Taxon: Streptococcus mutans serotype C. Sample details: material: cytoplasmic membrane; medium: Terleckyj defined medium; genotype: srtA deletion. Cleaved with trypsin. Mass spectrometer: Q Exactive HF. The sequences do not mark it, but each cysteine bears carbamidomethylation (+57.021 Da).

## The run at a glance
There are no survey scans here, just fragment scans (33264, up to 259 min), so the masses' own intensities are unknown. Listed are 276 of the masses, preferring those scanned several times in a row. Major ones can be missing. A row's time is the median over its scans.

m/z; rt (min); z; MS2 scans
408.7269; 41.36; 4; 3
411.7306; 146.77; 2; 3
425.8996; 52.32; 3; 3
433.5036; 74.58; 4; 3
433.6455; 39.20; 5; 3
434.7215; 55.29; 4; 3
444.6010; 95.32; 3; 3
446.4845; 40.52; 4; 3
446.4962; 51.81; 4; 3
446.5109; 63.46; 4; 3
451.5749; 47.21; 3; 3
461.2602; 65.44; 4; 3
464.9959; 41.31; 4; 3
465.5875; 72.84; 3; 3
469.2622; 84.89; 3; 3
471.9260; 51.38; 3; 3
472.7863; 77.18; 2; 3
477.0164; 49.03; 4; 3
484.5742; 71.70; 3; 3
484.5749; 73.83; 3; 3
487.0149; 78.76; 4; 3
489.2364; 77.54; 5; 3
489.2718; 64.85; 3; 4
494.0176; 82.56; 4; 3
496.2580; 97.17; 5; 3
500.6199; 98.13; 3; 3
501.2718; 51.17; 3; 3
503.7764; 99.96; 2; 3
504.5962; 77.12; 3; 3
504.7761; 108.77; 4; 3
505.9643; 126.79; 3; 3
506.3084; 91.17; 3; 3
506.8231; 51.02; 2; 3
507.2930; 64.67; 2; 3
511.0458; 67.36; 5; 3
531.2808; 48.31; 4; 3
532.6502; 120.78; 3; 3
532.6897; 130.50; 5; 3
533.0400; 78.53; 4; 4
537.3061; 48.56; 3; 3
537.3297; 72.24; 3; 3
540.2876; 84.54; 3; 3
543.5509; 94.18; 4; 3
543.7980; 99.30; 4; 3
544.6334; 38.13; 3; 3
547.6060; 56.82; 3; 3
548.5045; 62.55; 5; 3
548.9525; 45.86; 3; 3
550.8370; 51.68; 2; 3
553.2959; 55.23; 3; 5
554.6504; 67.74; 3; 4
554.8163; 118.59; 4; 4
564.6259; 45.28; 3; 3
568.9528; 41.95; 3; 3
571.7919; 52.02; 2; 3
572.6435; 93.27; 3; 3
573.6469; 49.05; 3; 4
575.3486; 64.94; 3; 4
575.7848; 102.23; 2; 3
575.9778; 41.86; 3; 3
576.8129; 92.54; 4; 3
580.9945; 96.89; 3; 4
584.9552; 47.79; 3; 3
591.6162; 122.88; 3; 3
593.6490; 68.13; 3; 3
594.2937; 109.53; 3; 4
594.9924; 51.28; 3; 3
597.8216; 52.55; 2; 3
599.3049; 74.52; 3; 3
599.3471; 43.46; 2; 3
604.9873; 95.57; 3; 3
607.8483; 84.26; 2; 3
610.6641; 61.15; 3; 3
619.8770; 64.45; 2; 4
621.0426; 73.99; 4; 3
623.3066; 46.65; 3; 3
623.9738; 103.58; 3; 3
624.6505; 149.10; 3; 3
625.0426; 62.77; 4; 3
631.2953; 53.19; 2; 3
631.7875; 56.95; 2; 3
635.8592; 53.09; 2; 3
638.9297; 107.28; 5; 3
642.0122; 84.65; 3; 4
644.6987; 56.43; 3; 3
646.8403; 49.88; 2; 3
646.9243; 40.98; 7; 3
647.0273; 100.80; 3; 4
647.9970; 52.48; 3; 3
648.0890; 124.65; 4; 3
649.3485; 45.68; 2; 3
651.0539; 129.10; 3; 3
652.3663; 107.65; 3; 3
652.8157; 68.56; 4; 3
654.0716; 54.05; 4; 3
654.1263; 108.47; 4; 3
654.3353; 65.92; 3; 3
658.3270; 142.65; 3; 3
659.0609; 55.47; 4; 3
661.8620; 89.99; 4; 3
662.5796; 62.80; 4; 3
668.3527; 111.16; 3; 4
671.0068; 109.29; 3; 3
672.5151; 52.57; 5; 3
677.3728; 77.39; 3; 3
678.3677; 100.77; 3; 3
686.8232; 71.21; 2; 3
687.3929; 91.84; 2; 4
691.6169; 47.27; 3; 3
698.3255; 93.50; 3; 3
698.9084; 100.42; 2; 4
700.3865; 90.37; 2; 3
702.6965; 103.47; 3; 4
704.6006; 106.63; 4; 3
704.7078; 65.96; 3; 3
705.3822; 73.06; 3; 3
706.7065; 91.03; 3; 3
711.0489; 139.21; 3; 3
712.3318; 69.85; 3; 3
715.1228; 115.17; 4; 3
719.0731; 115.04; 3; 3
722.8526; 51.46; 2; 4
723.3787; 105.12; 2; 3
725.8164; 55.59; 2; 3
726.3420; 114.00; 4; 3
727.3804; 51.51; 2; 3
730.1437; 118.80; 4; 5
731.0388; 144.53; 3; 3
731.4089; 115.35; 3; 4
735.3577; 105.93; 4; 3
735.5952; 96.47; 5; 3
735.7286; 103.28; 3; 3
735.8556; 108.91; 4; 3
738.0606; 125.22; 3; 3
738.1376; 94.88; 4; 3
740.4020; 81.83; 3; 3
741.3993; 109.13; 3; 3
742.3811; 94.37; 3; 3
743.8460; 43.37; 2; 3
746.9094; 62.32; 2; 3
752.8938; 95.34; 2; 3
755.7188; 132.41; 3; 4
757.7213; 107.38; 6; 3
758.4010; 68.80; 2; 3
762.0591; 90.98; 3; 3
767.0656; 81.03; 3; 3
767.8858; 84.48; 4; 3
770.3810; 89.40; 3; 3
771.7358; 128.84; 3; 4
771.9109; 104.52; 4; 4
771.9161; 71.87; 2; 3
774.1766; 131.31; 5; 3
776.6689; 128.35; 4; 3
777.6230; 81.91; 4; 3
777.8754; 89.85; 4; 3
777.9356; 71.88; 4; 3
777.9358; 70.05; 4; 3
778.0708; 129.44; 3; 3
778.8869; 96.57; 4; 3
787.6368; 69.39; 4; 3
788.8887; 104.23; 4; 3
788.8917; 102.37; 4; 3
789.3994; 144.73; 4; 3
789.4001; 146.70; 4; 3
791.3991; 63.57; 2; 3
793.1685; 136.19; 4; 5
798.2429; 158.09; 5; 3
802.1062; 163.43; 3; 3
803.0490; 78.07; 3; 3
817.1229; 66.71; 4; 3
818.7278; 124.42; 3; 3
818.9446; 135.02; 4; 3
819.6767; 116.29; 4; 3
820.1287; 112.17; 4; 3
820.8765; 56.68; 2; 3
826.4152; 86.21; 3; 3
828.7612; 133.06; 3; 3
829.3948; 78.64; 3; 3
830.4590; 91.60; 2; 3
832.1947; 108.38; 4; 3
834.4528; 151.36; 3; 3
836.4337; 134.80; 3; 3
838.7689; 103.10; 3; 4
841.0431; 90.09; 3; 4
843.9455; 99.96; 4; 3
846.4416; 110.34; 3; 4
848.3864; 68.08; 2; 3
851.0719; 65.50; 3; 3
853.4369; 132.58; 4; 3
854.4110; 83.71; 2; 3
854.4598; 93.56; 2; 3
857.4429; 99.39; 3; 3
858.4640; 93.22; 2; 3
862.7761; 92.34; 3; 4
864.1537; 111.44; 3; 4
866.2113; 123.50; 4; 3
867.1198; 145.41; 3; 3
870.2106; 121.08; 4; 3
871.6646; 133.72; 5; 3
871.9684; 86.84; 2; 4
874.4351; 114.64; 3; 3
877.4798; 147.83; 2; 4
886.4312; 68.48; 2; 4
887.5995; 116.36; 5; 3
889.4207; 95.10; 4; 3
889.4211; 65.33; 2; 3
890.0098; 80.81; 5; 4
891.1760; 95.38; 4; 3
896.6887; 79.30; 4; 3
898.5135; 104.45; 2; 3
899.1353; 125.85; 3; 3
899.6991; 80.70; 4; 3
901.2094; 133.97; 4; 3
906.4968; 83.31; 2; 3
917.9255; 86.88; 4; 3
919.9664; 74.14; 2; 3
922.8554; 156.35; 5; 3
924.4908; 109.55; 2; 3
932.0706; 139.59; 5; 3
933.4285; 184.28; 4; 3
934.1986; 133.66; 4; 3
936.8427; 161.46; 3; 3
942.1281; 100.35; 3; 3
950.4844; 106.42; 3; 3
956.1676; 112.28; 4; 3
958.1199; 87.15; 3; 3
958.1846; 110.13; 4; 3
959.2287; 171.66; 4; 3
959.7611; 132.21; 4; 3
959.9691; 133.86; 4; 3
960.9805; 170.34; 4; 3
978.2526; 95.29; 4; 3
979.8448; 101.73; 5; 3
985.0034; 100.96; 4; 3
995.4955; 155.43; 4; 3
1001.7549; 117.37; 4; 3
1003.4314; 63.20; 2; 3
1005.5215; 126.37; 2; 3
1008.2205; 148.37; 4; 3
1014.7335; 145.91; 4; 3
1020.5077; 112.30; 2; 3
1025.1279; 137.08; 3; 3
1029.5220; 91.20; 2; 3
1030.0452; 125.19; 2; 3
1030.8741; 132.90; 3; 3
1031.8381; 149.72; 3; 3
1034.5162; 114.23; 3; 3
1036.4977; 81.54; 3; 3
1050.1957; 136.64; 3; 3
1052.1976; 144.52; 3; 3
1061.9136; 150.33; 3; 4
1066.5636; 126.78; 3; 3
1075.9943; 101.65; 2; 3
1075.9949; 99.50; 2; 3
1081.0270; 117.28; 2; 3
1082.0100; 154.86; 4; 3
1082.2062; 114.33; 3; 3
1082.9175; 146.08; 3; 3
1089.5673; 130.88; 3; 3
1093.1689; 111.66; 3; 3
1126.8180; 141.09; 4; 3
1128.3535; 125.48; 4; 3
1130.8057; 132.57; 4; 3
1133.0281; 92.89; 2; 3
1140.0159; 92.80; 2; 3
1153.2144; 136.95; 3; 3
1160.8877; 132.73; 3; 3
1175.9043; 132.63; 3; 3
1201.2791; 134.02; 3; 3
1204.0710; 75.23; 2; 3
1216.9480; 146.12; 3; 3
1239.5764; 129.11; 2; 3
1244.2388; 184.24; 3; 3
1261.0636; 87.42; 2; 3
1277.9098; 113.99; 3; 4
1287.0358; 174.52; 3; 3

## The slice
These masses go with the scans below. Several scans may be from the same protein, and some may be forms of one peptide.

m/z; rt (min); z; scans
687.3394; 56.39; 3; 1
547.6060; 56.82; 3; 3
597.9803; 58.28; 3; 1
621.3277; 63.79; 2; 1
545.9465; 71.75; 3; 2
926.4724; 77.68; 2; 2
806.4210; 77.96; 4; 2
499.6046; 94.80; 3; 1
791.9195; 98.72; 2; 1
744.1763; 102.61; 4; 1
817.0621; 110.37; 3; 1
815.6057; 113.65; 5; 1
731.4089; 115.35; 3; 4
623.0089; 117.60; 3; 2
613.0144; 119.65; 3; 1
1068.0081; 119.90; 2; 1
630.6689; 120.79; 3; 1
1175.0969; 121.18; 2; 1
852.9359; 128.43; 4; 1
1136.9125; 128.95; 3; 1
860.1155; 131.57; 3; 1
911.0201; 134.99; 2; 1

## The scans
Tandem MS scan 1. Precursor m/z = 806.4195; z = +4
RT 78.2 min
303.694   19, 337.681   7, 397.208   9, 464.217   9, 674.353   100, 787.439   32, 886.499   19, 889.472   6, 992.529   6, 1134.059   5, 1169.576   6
Best candidate: M[Oxidation]IVLNSPSNPTGM[Oxidation]IYSKKELEAIGNWAVK, 60%; LSQVKDHLAQTVEKAEASTNDAVIPLGEMK, 15%
More than one sequence is compatible with the scan.
Protein: Asparagine--oxo-acid transaminase (aspB, Q8DTM1), if the peptide is right
Annotation, taking the likeliest candidate: b6+ (674.35); y7+ (787.44); y6++ (337.68)

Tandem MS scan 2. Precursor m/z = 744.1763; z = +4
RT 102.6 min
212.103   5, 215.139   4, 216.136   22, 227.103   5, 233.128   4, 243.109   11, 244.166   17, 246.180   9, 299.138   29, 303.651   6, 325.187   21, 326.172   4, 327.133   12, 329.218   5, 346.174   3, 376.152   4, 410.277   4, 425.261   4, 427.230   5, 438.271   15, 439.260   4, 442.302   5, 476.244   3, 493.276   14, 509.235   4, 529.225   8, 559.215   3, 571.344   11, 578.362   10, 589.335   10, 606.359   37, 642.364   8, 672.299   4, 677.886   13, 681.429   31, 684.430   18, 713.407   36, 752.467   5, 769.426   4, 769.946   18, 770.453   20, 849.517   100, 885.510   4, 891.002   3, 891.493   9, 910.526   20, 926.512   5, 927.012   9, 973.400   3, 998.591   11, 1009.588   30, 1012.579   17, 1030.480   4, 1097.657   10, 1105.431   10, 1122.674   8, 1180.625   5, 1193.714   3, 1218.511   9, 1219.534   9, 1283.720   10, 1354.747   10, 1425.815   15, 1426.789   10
Best candidate: SKIIELPEVLANQIAAGEVIERPASVVK, 90%
Protein: DNA mismatch repair protein MutL (mutL, A0AAX1K1X2)
Annotation: y14++ (713.41); b9+ (1009.59); b2+ (216.14); b8+ (910.53); y15++ isotope (770.45); b6+ (684.43); y15++ (769.95); y14+ (1425.82); y13++ (677.89); y9+ (998.59); b5+ (571.34); y12+ (1283.72); y13+ (1354.75); y10+ (1097.66); y2+ (246.18); y18++ isotope (927.01); y12++ (642.36); b10+ (1122.67); int LANQ (427.23); b4+ (442.30); b3+ (329.22); y18++ (926.51); int PEV (326.17); y8+ (885.51); y17++ (891.00); b11+ (1193.71)
Another precursor seems to contribute: YYYSIDGENIYPAPNLLPK (3+), giving y2+ (244.17); b2+ (327.13); y6+ (681.43); y7+ (752.47); y8+ (849.52); y9+ (1012.58)

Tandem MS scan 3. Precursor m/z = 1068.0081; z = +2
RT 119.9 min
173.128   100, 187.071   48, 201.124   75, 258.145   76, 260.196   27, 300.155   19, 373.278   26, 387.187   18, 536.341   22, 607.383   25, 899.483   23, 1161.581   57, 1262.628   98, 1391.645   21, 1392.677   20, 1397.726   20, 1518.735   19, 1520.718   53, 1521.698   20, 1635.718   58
Best candidate: SLGELDEETFDEYAYLIK, 99%
Protein: Galactokinase (galK, P96993)
Annotation: a2+ (173.13); y10+ (1262.63); b3+ (258.15); b2+ (201.12); y13+ (1635.72); y9+ (1161.58); y12+ (1520.72); int GE (187.07); y2+ (260.20); y3+ (373.28); y5+ (607.38); y7+ (899.48); y4+ (536.34); int LGE (300.16); b4+ (387.19)

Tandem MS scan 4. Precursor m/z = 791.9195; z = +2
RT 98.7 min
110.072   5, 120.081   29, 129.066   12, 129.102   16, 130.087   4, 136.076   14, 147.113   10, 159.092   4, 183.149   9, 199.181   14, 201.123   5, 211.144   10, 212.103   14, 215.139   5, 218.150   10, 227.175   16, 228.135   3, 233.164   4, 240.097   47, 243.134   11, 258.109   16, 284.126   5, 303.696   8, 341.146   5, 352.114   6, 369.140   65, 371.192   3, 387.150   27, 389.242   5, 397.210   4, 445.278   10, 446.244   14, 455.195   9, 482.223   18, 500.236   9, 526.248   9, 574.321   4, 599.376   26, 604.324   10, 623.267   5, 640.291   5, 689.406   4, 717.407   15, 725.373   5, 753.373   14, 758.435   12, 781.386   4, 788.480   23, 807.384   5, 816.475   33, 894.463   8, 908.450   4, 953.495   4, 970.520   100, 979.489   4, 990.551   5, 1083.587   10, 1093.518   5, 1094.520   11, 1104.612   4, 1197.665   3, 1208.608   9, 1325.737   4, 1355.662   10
Best candidate: EQELIPDALENLAK, 99%
Protein: DNA mismatch repair protein MutL (mutL, A0AAX1K1X2)
Annotation: y9+ (970.52); b3-H2O+ (369.14); b2-H2O+ (240.10); b3+ (387.15); b4-H2O+ (482.22); y1-H2O+ (129.10); b2+ (258.11); int LI (227.18); int LI-CO (199.18); y7+ (758.44); int EL (243.13); y1+ (147.11); y4+ (445.28); int IP (211.14); y2+ (218.15); b4+ (500.24); int PDALE (526.25); int IP-CO (183.15); y2-NH3+ (201.12); int PDALEN (640.29); int PDA (284.13); int EL-CO (215.14); b7-H2O+ (807.38); y5+ (574.32); y9-NH3+ (953.50); y1-NH3+ (130.09); int IPDA (397.21); y12+ (1325.74); int QEL (371.19); int NL (228.14)

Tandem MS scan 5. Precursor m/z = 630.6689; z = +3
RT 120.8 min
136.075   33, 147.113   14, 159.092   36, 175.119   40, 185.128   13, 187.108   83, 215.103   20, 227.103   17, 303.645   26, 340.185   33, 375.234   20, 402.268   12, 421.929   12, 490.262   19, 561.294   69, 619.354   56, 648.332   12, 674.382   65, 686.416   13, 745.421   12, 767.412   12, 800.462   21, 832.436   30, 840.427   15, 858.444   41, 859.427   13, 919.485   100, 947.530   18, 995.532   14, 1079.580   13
Best candidate: EKELMNLISSAIADSLR, 99%
Protein: DNA mismatch repair protein MutL (mutL, A0AAX1K1X2)
Annotation: y9+ (919.49); y5+ (561.29); y6+ (674.38); b7+ (858.44); y1+ (175.12); y3+ (375.23); y4+ (490.26); b7-H2O+ (840.43); int AI (185.13); y7+ (745.42)

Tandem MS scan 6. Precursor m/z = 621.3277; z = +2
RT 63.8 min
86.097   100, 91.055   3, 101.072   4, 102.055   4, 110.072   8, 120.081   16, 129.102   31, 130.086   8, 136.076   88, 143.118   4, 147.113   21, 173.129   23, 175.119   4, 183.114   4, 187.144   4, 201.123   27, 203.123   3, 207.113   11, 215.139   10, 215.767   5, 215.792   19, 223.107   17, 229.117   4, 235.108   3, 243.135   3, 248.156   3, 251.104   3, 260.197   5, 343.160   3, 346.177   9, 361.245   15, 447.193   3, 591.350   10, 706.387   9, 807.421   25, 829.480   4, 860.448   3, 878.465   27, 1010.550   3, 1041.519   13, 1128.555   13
Best candidate: LSYATDMVTLK, 99%
Protein: Asparagine--oxo-acid transaminase (aspB, Q8DTM1)
Annotation: immonium L/I (86.10); immonium Y (136.08); y1-H2O+ (129.10); b2+ (201.12); y8+ (878.47); y7+ (807.42); a2+ (173.13); y1+ (147.11); int SY-CO (223.11); y3+ (361.25); y10+ (1128.56); y9+ (1041.52); int YA-CO (207.11); int TL (215.14); y5+ (591.35); y6+ (706.39); b3-H2O+ (346.18); y1-NH3+ (130.09); y2+ (260.20); int TL-CO (187.14); b2-H2O+ (183.11); int YA (235.11); int TDMV (447.19); int SY (251.10); y8-H2O+ (860.45)

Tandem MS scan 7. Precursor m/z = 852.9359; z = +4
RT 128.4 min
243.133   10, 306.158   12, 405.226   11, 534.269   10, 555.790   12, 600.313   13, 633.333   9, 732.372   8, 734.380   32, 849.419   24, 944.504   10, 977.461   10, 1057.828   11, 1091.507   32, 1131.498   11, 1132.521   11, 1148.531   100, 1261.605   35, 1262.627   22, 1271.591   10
Best candidate: IVSQTTSNLTTAAQYAAIEALIGNQDTVEVMR, 90%
Protein: Asparagine--oxo-acid transaminase (aspB, Q8DTM1)
Annotation: y10+ (1148.53); y11+ (1261.61); y6+ (734.38); y9+ (1091.51); y7+ (849.42); y2+ (306.16); y10-NH3+ (1131.50); y3+ (405.23); y8+ (977.46); b9+ (944.50); y4+ (534.27); int IE (243.13); y5+ (633.33)

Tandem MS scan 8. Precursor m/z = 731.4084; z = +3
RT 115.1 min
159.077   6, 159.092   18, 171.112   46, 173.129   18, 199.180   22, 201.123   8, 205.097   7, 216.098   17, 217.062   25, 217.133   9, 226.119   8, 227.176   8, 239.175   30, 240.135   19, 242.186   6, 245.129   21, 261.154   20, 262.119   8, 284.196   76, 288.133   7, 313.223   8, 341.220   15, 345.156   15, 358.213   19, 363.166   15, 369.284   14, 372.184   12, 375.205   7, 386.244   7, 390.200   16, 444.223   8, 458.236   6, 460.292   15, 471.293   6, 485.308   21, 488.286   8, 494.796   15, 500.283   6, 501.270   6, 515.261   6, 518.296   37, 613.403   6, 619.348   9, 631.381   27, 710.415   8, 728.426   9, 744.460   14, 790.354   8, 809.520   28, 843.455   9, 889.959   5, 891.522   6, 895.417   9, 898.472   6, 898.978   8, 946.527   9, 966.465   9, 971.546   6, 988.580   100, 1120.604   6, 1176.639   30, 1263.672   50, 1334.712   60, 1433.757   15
Best candidate: IGLLGFGTVASGMPFLLKENK, 99%
Protein: Homoserine dehydrogenase (SMU_965, Q8DUG5)
Annotation: y8+ (988.58); b3+ (284.20); y12+ (1334.71); y11+ (1263.67); b2+ (171.11); y4+ (518.30); y10+ (1176.64); y5+ (631.38); int LL-CO (199.18); int PF (245.13); y2+ (261.15); int PFL (358.21); int TV-CO (173.13); y3+ (390.20); int GLLG (341.22); y8++ (494.80); y6+ (744.46); y3-H2O+ (372.18); int PF-CO (217.13); int TV (201.12); y17++ isotope (898.98); int LL (227.18); int GFG (262.12); int GF (205.10); int LGFG (375.21); int PFLL (471.29); y8-NH3+ (971.55); int GT (159.08); y7+ (891.52); y4-H2O+ (500.28); y4-NH3+ (501.27); y17++ (898.47); int LK (242.19); y17-NH3++ (889.96)
Another precursor seems to contribute: TNFFDIKPEDFELLDYEPVKPQLK (4+), giving b2+ (216.10); b3+ (363.17); y4+ (485.31); y5+ (613.40); y7+ (809.52)

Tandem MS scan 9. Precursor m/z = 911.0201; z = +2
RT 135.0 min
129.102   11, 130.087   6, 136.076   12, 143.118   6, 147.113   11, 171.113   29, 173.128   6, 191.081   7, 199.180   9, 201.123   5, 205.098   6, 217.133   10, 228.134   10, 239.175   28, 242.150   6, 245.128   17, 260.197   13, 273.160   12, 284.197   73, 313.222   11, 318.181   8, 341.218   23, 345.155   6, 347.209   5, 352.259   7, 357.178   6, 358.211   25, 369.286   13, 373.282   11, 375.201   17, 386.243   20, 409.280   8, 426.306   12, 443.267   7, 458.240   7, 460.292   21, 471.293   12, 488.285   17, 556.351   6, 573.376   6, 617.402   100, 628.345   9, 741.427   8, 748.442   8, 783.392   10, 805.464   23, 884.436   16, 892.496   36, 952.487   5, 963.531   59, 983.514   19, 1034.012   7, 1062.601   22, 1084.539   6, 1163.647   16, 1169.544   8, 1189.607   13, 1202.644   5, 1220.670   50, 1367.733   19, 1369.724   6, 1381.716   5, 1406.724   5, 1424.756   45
Against scan 8, the neutral mass is about 371.18 Da lighter. The peaks in common include that scan's b2+ and b3+. Shifted by that mass: scan 8's y5+ to 260.20 (y2+ here), y6+ to 373.28 (y3+ here), y8+ to 617.40 (y5+ here), y10+ to 805.46 (y7+ here), y11+ to 892.50 (y8+ here).
Best candidate: IGLLGFGTVASGMPFLLK, 99%
Protein: Homoserine dehydrogenase (SMU_965, Q8DUG5)
Annotation: y5+ (617.40); b3+ (284.20); y9+ (963.53); y12+ (1220.67); y14+ (1424.76); y8+ (892.50); b2+ (171.11); int PFL (358.21); y7+ (805.46); int GLLG (341.22); y10+ (1062.60); y13+ (1367.73); int PF (245.13); int LGFG (375.20); y11+ (1163.65); y2+ (260.20); int PFLL (471.29); y3+ (373.28); y1+ (147.11); y1-H2O+ (129.10); int PF-CO (217.13); b8-H2O+ (741.43); int LGF (318.18); y6+ (748.44); a2+ (143.12); y1-NH3+ (130.09); int TV-CO (173.13); int GF (205.10); int TV (201.12)

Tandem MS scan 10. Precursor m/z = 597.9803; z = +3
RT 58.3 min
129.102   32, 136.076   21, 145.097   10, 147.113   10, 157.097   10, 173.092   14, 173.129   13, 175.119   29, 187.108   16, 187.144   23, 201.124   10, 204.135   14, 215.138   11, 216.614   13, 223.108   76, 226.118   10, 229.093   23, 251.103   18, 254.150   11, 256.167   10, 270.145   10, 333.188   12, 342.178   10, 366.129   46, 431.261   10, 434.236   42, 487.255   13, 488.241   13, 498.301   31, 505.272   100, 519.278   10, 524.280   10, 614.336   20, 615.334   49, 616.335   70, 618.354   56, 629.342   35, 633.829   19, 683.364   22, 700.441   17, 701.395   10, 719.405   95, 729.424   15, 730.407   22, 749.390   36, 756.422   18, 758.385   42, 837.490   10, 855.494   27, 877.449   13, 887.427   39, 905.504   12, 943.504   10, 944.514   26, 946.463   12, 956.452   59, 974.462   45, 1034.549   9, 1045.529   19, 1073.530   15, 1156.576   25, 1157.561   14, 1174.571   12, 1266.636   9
Best candidate: RVLEMEESVTLATSAR, 99%
Protein: Asparagine--oxo-acid transaminase (aspB, Q8DTM1)
Annotation: y5+ (505.27); y7+ (719.41); b8-H2O+ (956.45); y6+ (618.35); b8+ (974.46); b6+ (758.39); y4+ (434.24); b7+ (887.43); b5+ (629.34); b4+ (498.30); y1+ (175.12); b10-H2O+ (1156.58); int TL-CO (187.14); a9+ (1045.53); int SV (187.11); b9+ (1073.53); b10-NH3+ (1157.56); int AT (173.09); y5-NH3+ (488.24); y5-H2O+ (487.26); int VT-CO (173.13); b10+ (1174.57); y3+ (333.19); y9+ (905.50); a8+ (946.46); int TL (215.14); int AT-CO (145.10); int VT (201.12); y7-H2O+ (701.40); y10+ (1034.55)

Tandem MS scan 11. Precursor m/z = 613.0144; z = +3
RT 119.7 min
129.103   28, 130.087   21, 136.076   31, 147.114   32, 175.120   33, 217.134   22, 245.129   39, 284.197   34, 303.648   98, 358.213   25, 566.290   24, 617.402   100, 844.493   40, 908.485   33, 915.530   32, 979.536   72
Relative to scan 9, the neutral mass is about 16.00 Da heavier. The peaks in common include scan 9's b3+, y1+ and y5+. Moved by the same mass: that scan's y8+ to 908.49, y9+ to 979.54.
Best candidate: IGLLGFGTVASGM[Oxidation]PFLLK, 90%
Protein: Homoserine dehydrogenase (SMU_965, Q8DUG5)
Annotation: y5+ (617.40); y9+ (979.54); y8-CH4SO+ (844.49); int PF (245.13); b3+ (284.20); y8+ (908.49); y9-CH4SO+ (915.53); y1+ (147.11); y1-H2O+ (129.10); int PFL (358.21); int PF-CO (217.13); y1-NH3+ (130.09)

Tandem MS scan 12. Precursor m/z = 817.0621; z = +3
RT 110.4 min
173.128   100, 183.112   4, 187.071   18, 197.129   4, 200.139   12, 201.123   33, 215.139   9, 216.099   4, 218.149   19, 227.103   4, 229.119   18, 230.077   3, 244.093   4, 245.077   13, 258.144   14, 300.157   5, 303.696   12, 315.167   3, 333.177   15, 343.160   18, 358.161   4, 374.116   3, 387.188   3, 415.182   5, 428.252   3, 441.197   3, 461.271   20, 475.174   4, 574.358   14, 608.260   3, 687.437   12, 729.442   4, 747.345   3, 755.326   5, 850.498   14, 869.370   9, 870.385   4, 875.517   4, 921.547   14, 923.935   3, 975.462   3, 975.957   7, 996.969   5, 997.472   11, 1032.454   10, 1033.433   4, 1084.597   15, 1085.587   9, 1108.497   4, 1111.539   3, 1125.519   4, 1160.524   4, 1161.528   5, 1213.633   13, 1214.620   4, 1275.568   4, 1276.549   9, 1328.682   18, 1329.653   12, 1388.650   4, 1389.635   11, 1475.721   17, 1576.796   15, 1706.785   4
Against scan 3, the neutral mass is about 314.16 Da heavier. Recurring here: that scan's b2+, b3+ and b4+. Shifted by that mass: that scan's y2+ to 574.36 (y5+ here), y3+ to 687.44 (y6+ here), y4+ to 850.50 (y7+ here), y5+ to 921.55 (y8+ here), y7+ to 1213.63 (y10+ here).
Best candidate: SLGELDEETFDEYAYLIKDAK, 99%
Protein: Galactokinase (galK, P96993)
Annotation: a2+ (173.13); b2+ (201.12); y4+ (461.27); y2+ (218.15); int GE (187.07); int LD (229.12); y11+ (1328.68); y12+ (1475.72); y3+ (333.18); y9+ (1084.60); y13+ (1576.80); y5+ (574.36); y8+ (921.55); b3+ (258.14); y7+ (850.50); y10+ (1213.63); int DE (245.08); y2-H2O+ (200.14); y6+ (687.44); int LGE (300.16); int GELD (415.18); b2-H2O+ (183.11); int ELD (358.16); b4+ (387.19); int IKDA (428.25); int DEE (374.12); y16++ (975.46); y3-H2O+ (315.17)

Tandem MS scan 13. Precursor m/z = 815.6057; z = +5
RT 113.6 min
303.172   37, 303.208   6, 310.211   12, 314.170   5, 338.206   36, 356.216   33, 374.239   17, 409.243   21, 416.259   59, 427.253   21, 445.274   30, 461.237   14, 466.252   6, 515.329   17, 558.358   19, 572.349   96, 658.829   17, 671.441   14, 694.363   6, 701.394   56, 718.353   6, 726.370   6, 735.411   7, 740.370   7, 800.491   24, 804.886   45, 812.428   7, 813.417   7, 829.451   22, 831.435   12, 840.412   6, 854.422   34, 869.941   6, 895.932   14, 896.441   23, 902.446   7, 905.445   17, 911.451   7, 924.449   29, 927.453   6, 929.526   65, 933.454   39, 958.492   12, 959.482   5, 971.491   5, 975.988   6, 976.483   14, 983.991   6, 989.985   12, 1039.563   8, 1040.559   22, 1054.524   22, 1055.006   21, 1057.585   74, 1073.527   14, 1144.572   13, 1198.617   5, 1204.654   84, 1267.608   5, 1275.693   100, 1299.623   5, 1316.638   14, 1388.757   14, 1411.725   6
Best candidate: no peptide assigned

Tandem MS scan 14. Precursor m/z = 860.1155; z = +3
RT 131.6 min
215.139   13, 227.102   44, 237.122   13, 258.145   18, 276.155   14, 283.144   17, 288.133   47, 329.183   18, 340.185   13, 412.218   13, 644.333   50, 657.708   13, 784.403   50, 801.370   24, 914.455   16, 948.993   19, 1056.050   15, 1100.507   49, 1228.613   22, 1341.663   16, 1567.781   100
Best candidate: ASFYTIASGLPELKDAISQYFEK, 90%
Protein: Asparagine--oxo-acid transaminase (aspB, Q8DTM1)
Annotation: y13+ (1567.78); y13++ (784.40); y9+ (1100.51); b3-H2O+ (288.13); int PE (227.10); y6+ (801.37); y10+ (1228.61); y2-H2O+ (258.15); y7+ (914.46); y2+ (276.16); int TI (215.14); int LPE (340.19)

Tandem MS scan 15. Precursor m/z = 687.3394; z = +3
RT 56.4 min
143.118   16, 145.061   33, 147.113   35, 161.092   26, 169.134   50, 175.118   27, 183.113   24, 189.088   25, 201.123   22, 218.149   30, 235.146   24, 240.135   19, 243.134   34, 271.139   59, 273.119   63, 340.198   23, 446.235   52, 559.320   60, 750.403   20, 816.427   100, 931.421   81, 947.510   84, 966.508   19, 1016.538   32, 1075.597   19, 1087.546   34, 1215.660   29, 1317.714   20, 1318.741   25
Best candidate: TSEENHFKATVEQLEAAR, 90%
Protein: Asparagine--oxo-acid transaminase (aspB, Q8DTM1)
Annotation: y7+ (816.43); y5+ (559.32); y4+ (446.24); y9+ (1016.54); y11+ (1215.66); y1+ (175.12); a2+ (161.09); b2+ (189.09); y13++ (750.40)

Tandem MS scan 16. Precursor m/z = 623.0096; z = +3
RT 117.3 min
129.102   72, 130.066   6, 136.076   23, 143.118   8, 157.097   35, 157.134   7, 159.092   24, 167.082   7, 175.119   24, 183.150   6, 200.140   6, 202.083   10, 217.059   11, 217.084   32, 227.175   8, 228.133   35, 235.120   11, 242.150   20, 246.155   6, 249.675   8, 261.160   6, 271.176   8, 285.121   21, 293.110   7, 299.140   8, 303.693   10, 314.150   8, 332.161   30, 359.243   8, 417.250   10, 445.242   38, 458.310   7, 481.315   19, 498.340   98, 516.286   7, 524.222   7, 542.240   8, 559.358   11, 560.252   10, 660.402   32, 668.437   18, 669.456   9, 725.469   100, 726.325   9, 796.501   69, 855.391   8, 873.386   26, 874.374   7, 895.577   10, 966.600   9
Best candidate: GVAFYYEAAVAGGIPILR, 99%
Protein: Homoserine dehydrogenase (SMU_965, Q8DUG5)
Annotation: y7+ (725.47); y4+ (498.34); a2+ (129.10); y8+ (796.50); b3+ (228.13); b2+ (157.10); y1+ (175.12); immonium Y (136.08); int AAV (242.15); y4-NH3+ (481.32); y6+ (668.44); y9+ (895.58); y10+ (966.60); int IL (227.18); y4++ (249.68); y2-NH3+ (271.18); int YE (293.11); a3+ (200.14)

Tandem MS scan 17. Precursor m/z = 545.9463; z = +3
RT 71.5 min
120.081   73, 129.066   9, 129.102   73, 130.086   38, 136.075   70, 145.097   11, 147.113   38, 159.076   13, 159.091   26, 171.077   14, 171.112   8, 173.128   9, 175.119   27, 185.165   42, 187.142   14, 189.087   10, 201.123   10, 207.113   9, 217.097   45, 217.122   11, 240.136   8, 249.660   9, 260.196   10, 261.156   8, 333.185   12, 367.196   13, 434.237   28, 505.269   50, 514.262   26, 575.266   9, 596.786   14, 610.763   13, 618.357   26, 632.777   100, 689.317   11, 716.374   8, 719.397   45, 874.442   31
Against scan 10, this peptide measures about 156.10 Da lighter. Recurring here: that scan's y1+, y3+, y4+, y5+, y6+ and y7+.
Best candidate: VLEMEESVTLATSAR, 90%
Protein: Asparagine--oxo-acid transaminase (aspB, Q8DTM1)
Annotation: y5+ (505.27); y7+ (719.40); a2+ (185.17); y4+ (434.24); y1+ (175.12); y6+ (618.36); y3+ (333.19)

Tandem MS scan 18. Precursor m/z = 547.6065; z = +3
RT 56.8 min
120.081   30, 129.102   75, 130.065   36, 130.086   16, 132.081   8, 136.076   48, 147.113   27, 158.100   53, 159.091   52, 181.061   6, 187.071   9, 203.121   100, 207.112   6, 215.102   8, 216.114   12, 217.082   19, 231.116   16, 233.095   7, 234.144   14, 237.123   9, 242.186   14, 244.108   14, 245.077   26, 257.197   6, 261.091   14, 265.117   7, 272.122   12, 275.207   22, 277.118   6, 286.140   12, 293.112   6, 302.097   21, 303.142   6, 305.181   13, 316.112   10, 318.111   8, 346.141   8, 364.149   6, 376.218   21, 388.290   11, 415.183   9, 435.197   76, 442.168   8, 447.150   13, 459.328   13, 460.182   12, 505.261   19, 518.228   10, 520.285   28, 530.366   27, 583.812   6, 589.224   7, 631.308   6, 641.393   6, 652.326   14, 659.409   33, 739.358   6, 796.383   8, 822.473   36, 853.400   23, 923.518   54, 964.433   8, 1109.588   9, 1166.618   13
Best candidate: MVDEGWTYEAALKK, 99%
Protein: Homoserine dehydrogenase (SMU_965, Q8DUG5)
Annotation: a2+ (203.12); y1-H2O+ (129.10); y8+ (923.52); immonium W (159.09); immonium Y (136.08); y7+ (822.47); y6+ (659.41); y1+ (147.11); y5+ (530.37); int DE (245.08); y2+ (275.21); int DEG (302.10); int DE-CO (217.08); b2+ (231.12); y1-NH3+ (130.09); int GW (244.11); int LK (242.19); y10+ (1166.62); y4+ (459.33); int EAA (272.12); int GW-CO (216.11); y3+ (388.29); y9+ (1109.59); int EG (187.07); int TY-CO (237.12); int VD (215.10); b3+ (346.14); int TY (265.12); int YE (293.11); y2-H2O+ (257.20); y6-H2O+ (641.39); int YEA (364.15); y10++ (583.81)
Another precursor seems to contribute: MEGEVLEGGSFEAASK (3+), giving y2+ (234.14); b2+ (261.09); y3+ (305.18); b3+ (318.11); y4+ (376.22); y5+ (505.26); y6+ (652.33); y7+ (739.36); y8+ (796.38); y9+ (853.40)

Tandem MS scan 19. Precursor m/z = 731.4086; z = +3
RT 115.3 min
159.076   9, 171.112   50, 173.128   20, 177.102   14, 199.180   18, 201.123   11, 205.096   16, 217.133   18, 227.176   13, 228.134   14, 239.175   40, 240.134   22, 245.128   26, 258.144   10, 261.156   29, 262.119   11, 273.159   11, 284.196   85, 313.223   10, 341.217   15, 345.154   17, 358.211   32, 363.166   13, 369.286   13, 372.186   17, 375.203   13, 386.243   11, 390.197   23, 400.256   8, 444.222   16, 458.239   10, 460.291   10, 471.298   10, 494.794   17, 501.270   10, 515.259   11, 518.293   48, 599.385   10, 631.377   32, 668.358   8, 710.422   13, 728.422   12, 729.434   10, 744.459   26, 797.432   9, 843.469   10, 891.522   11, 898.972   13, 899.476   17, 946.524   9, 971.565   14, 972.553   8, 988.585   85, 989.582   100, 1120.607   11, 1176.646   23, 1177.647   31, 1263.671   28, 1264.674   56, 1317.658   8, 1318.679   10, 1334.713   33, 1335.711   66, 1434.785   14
The same precursor as scan 8 and at about the same time. Recurring here: scan 8's y5+, y6+, y7+, y8+, y8++, y10+, y11+ and y12+.
Best candidate: IGLLGFGTVASGMPFLLKENK, 99%
Protein: Homoserine dehydrogenase (SMU_965, Q8DUG5)
Annotation: y8+ isotope (989.58); b3+ (284.20); y8+ (988.59); b2+ (171.11); y4+ (518.29); y12+ (1334.71); int PFL (358.21); y5+ (631.38); y10+ isotope (1177.65); y2+ (261.16); y11+ (1263.67); y6+ (744.46); y3+ (390.20); y10+ (1176.65); int GTV-H2O (240.13); y3-H2O+ (372.19); y8++ (494.79); int GLLG (341.22); y8-NH3+ (971.57); int GFGT (363.17); int LGFG (375.20); y7+ (891.52); int GFG (262.12); y4-NH3+ (501.27); int GTV (258.14); int PFLL (471.30)

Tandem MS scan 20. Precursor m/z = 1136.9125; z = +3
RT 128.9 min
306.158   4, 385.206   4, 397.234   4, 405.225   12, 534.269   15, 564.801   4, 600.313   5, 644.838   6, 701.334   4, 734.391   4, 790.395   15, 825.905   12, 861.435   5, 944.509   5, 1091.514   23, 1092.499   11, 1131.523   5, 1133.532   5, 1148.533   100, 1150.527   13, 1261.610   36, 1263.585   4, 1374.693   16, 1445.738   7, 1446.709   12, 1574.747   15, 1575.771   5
The same neutral mass as scan 7, at another charge. Shared peaks include scan 7's b9+, y2+, y3+, y4+, y6+, y9+, y10+ and y11+.
Best candidate: IVSQTTSNLTTAAQYAAIEALIGNQDTVEVMR, 90%
Protein: Asparagine--oxo-acid transaminase (aspB, Q8DTM1)
Annotation: y10+ (1148.53); y11+ (1261.61); y9+ (1091.51); y12+ (1374.69); y4+ (534.27); y3+ (405.23); y13+ (1445.74); b9+ (944.51); y10-NH3+ (1131.52); y6+ (734.39); int AAIE (385.21); y2+ (306.16)

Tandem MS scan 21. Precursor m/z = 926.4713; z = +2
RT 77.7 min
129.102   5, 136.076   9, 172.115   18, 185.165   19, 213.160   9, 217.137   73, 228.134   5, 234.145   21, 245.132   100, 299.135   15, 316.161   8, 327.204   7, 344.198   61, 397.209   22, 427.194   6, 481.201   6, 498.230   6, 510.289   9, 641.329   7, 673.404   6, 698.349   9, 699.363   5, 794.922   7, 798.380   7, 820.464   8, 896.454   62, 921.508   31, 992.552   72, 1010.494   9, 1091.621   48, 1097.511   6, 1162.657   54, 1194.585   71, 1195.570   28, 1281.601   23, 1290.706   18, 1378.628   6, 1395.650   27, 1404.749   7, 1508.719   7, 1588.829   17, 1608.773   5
Best candidate: MIVLNSPSNPTGMIYSK, 99%
Protein: Asparagine--oxo-acid transaminase (aspB, Q8DTM1)
Annotation: b2+ (245.13); a2+ (217.14); y11+ (1194.59); y8+ (896.45); b3+ (344.20); y13+ (1395.65); y12+ (1281.60); y3+ (397.21); y2+ (234.15); int IV-CO (185.17); int NSP (299.14); immonium Y (136.08); y4+ (510.29); y6+ (698.35); int IV (213.16); y9+ (1010.49); y14+ (1508.72); y5+ (641.33); int VLN (327.20); y10+ (1097.51); y13-NH3+ (1378.63); int LN (228.13); y1-H2O+ (129.10)

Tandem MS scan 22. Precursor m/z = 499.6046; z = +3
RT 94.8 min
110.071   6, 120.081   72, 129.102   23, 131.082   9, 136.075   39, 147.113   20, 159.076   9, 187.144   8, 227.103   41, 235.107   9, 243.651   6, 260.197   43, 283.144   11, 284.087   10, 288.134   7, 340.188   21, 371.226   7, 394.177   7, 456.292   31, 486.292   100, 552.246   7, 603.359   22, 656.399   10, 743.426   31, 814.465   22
Best candidate: ASFYTIASGLPELK, 99%
Protein: Asparagine--oxo-acid transaminase (aspB, Q8DTM1)
Annotation: y4+ (486.29); immonium F (120.08); y2+ (260.20); int PE (227.10); immonium Y (136.08); y7+ (743.43); y1-H2O+ (129.10); y8+ (814.47); int LPE (340.19); y1+ (147.11); y6+ (656.40); int SF (235.11); b2+ (159.08); a2+ (131.08); y3-H2O+ (371.23); b5-H2O+ (552.25); b3-H2O+ (288.13); y4++ (243.65)

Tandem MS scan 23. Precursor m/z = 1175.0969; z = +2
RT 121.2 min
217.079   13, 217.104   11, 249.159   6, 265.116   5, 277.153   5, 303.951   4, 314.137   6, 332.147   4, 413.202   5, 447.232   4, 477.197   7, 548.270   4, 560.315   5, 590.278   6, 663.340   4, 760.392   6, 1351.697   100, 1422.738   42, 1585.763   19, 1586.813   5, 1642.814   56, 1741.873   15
Best candidate: IYTETVGYAPAFYIAEIAGGSR, 90%
Protein: Galactokinase (galK, P96993)
Annotation: y13+ (1351.70); y16+ (1642.81); y14+ (1422.74); y17+ (1741.87); a2+ (249.16); y8+ (760.39); b5-H2O+ (590.28); y6+ (560.32); b2+ (277.15); int YT (265.12); y5+ (447.23)

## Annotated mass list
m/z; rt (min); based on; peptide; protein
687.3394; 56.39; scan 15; TSEENHFKATVEQLEAAR; aspB
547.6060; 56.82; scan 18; MVDEGWTYEAALKK; Homoserine dehydrogenase (Q8DUG5)
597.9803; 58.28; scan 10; RVLEMEESVTLATSAR; aspB
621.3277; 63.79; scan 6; LSYATDMVTLK; aspB
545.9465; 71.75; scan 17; VLEMEESVTLATSAR; aspB
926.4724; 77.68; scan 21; MIVLNSPSNPTGMIYSK; aspB
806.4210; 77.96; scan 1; M[Oxidation]IVLNSPSNPTGM[Oxidation]IYSKKELEAIGNWAVK (uncertain); aspB, if the peptide is right
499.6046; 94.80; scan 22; ASFYTIASGLPELK; aspB
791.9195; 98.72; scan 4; EQELIPDALENLAK; mutL
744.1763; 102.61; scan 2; SKIIELPEVLANQIAAGEVIERPASVVK; mutL
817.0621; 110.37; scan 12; SLGELDEETFDEYAYLIKDAK; galK
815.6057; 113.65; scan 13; no label; -
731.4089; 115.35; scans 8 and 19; IGLLGFGTVASGMPFLLKENK; Homoserine dehydrogenase (Q8DUG5)
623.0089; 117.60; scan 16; GVAFYYEAAVAGGIPILR; Homoserine dehydrogenase (Q8DUG5)
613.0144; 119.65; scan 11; IGLLGFGTVASGM[Oxidation]PFLLK; Homoserine dehydrogenase (Q8DUG5)
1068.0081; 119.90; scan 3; SLGELDEETFDEYAYLIK; galK
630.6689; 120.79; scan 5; EKELMNLISSAIADSLR; mutL
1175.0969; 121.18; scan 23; IYTETVGYAPAFYIAEIAGGSR; galK
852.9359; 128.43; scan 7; IVSQTTSNLTTAAQYAAIEALIGNQDTVEVMR; aspB
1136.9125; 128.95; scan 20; IVSQTTSNLTTAAQYAAIEALIGNQDTVEVMR; aspB
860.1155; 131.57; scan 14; ASFYTIASGLPELKDAISQYFEK; aspB
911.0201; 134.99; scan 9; IGLLGFGTVASGMPFLLK; Homoserine dehydrogenase (Q8DUG5)

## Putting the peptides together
- Scans 2, 4 and 5: 3 peptides of DNA mismatch repair protein MutL (mutL, A0AAX1K1X2). These scans cover residues 2-29 and 311-341 of its 651 residues.
- Scans 3, 12 and 23: 3 peptides of Galactokinase (galK, P96993). These scans cover residues 246-266 and 364-385 of its 390 residues.
- Scans 6, 7, 10, 14, 15, 17, 20, 21 and 22: 8 peptides of Asparagine--oxo-acid transaminase (aspB, Q8DTM1). These scans cover residues 7-22, 62-84, 145-162, 168-184, 264-295 and 371-381 of its 393 residues. Scan 1 may belong here too.
- Scans 8, 9, 11, 16, 18 and 19: 4 peptides of Homoserine dehydrogenase (SMU_965, Q8DUG5). These scans cover residues 5-25, 124-141 and 170-183 of its 428 residues.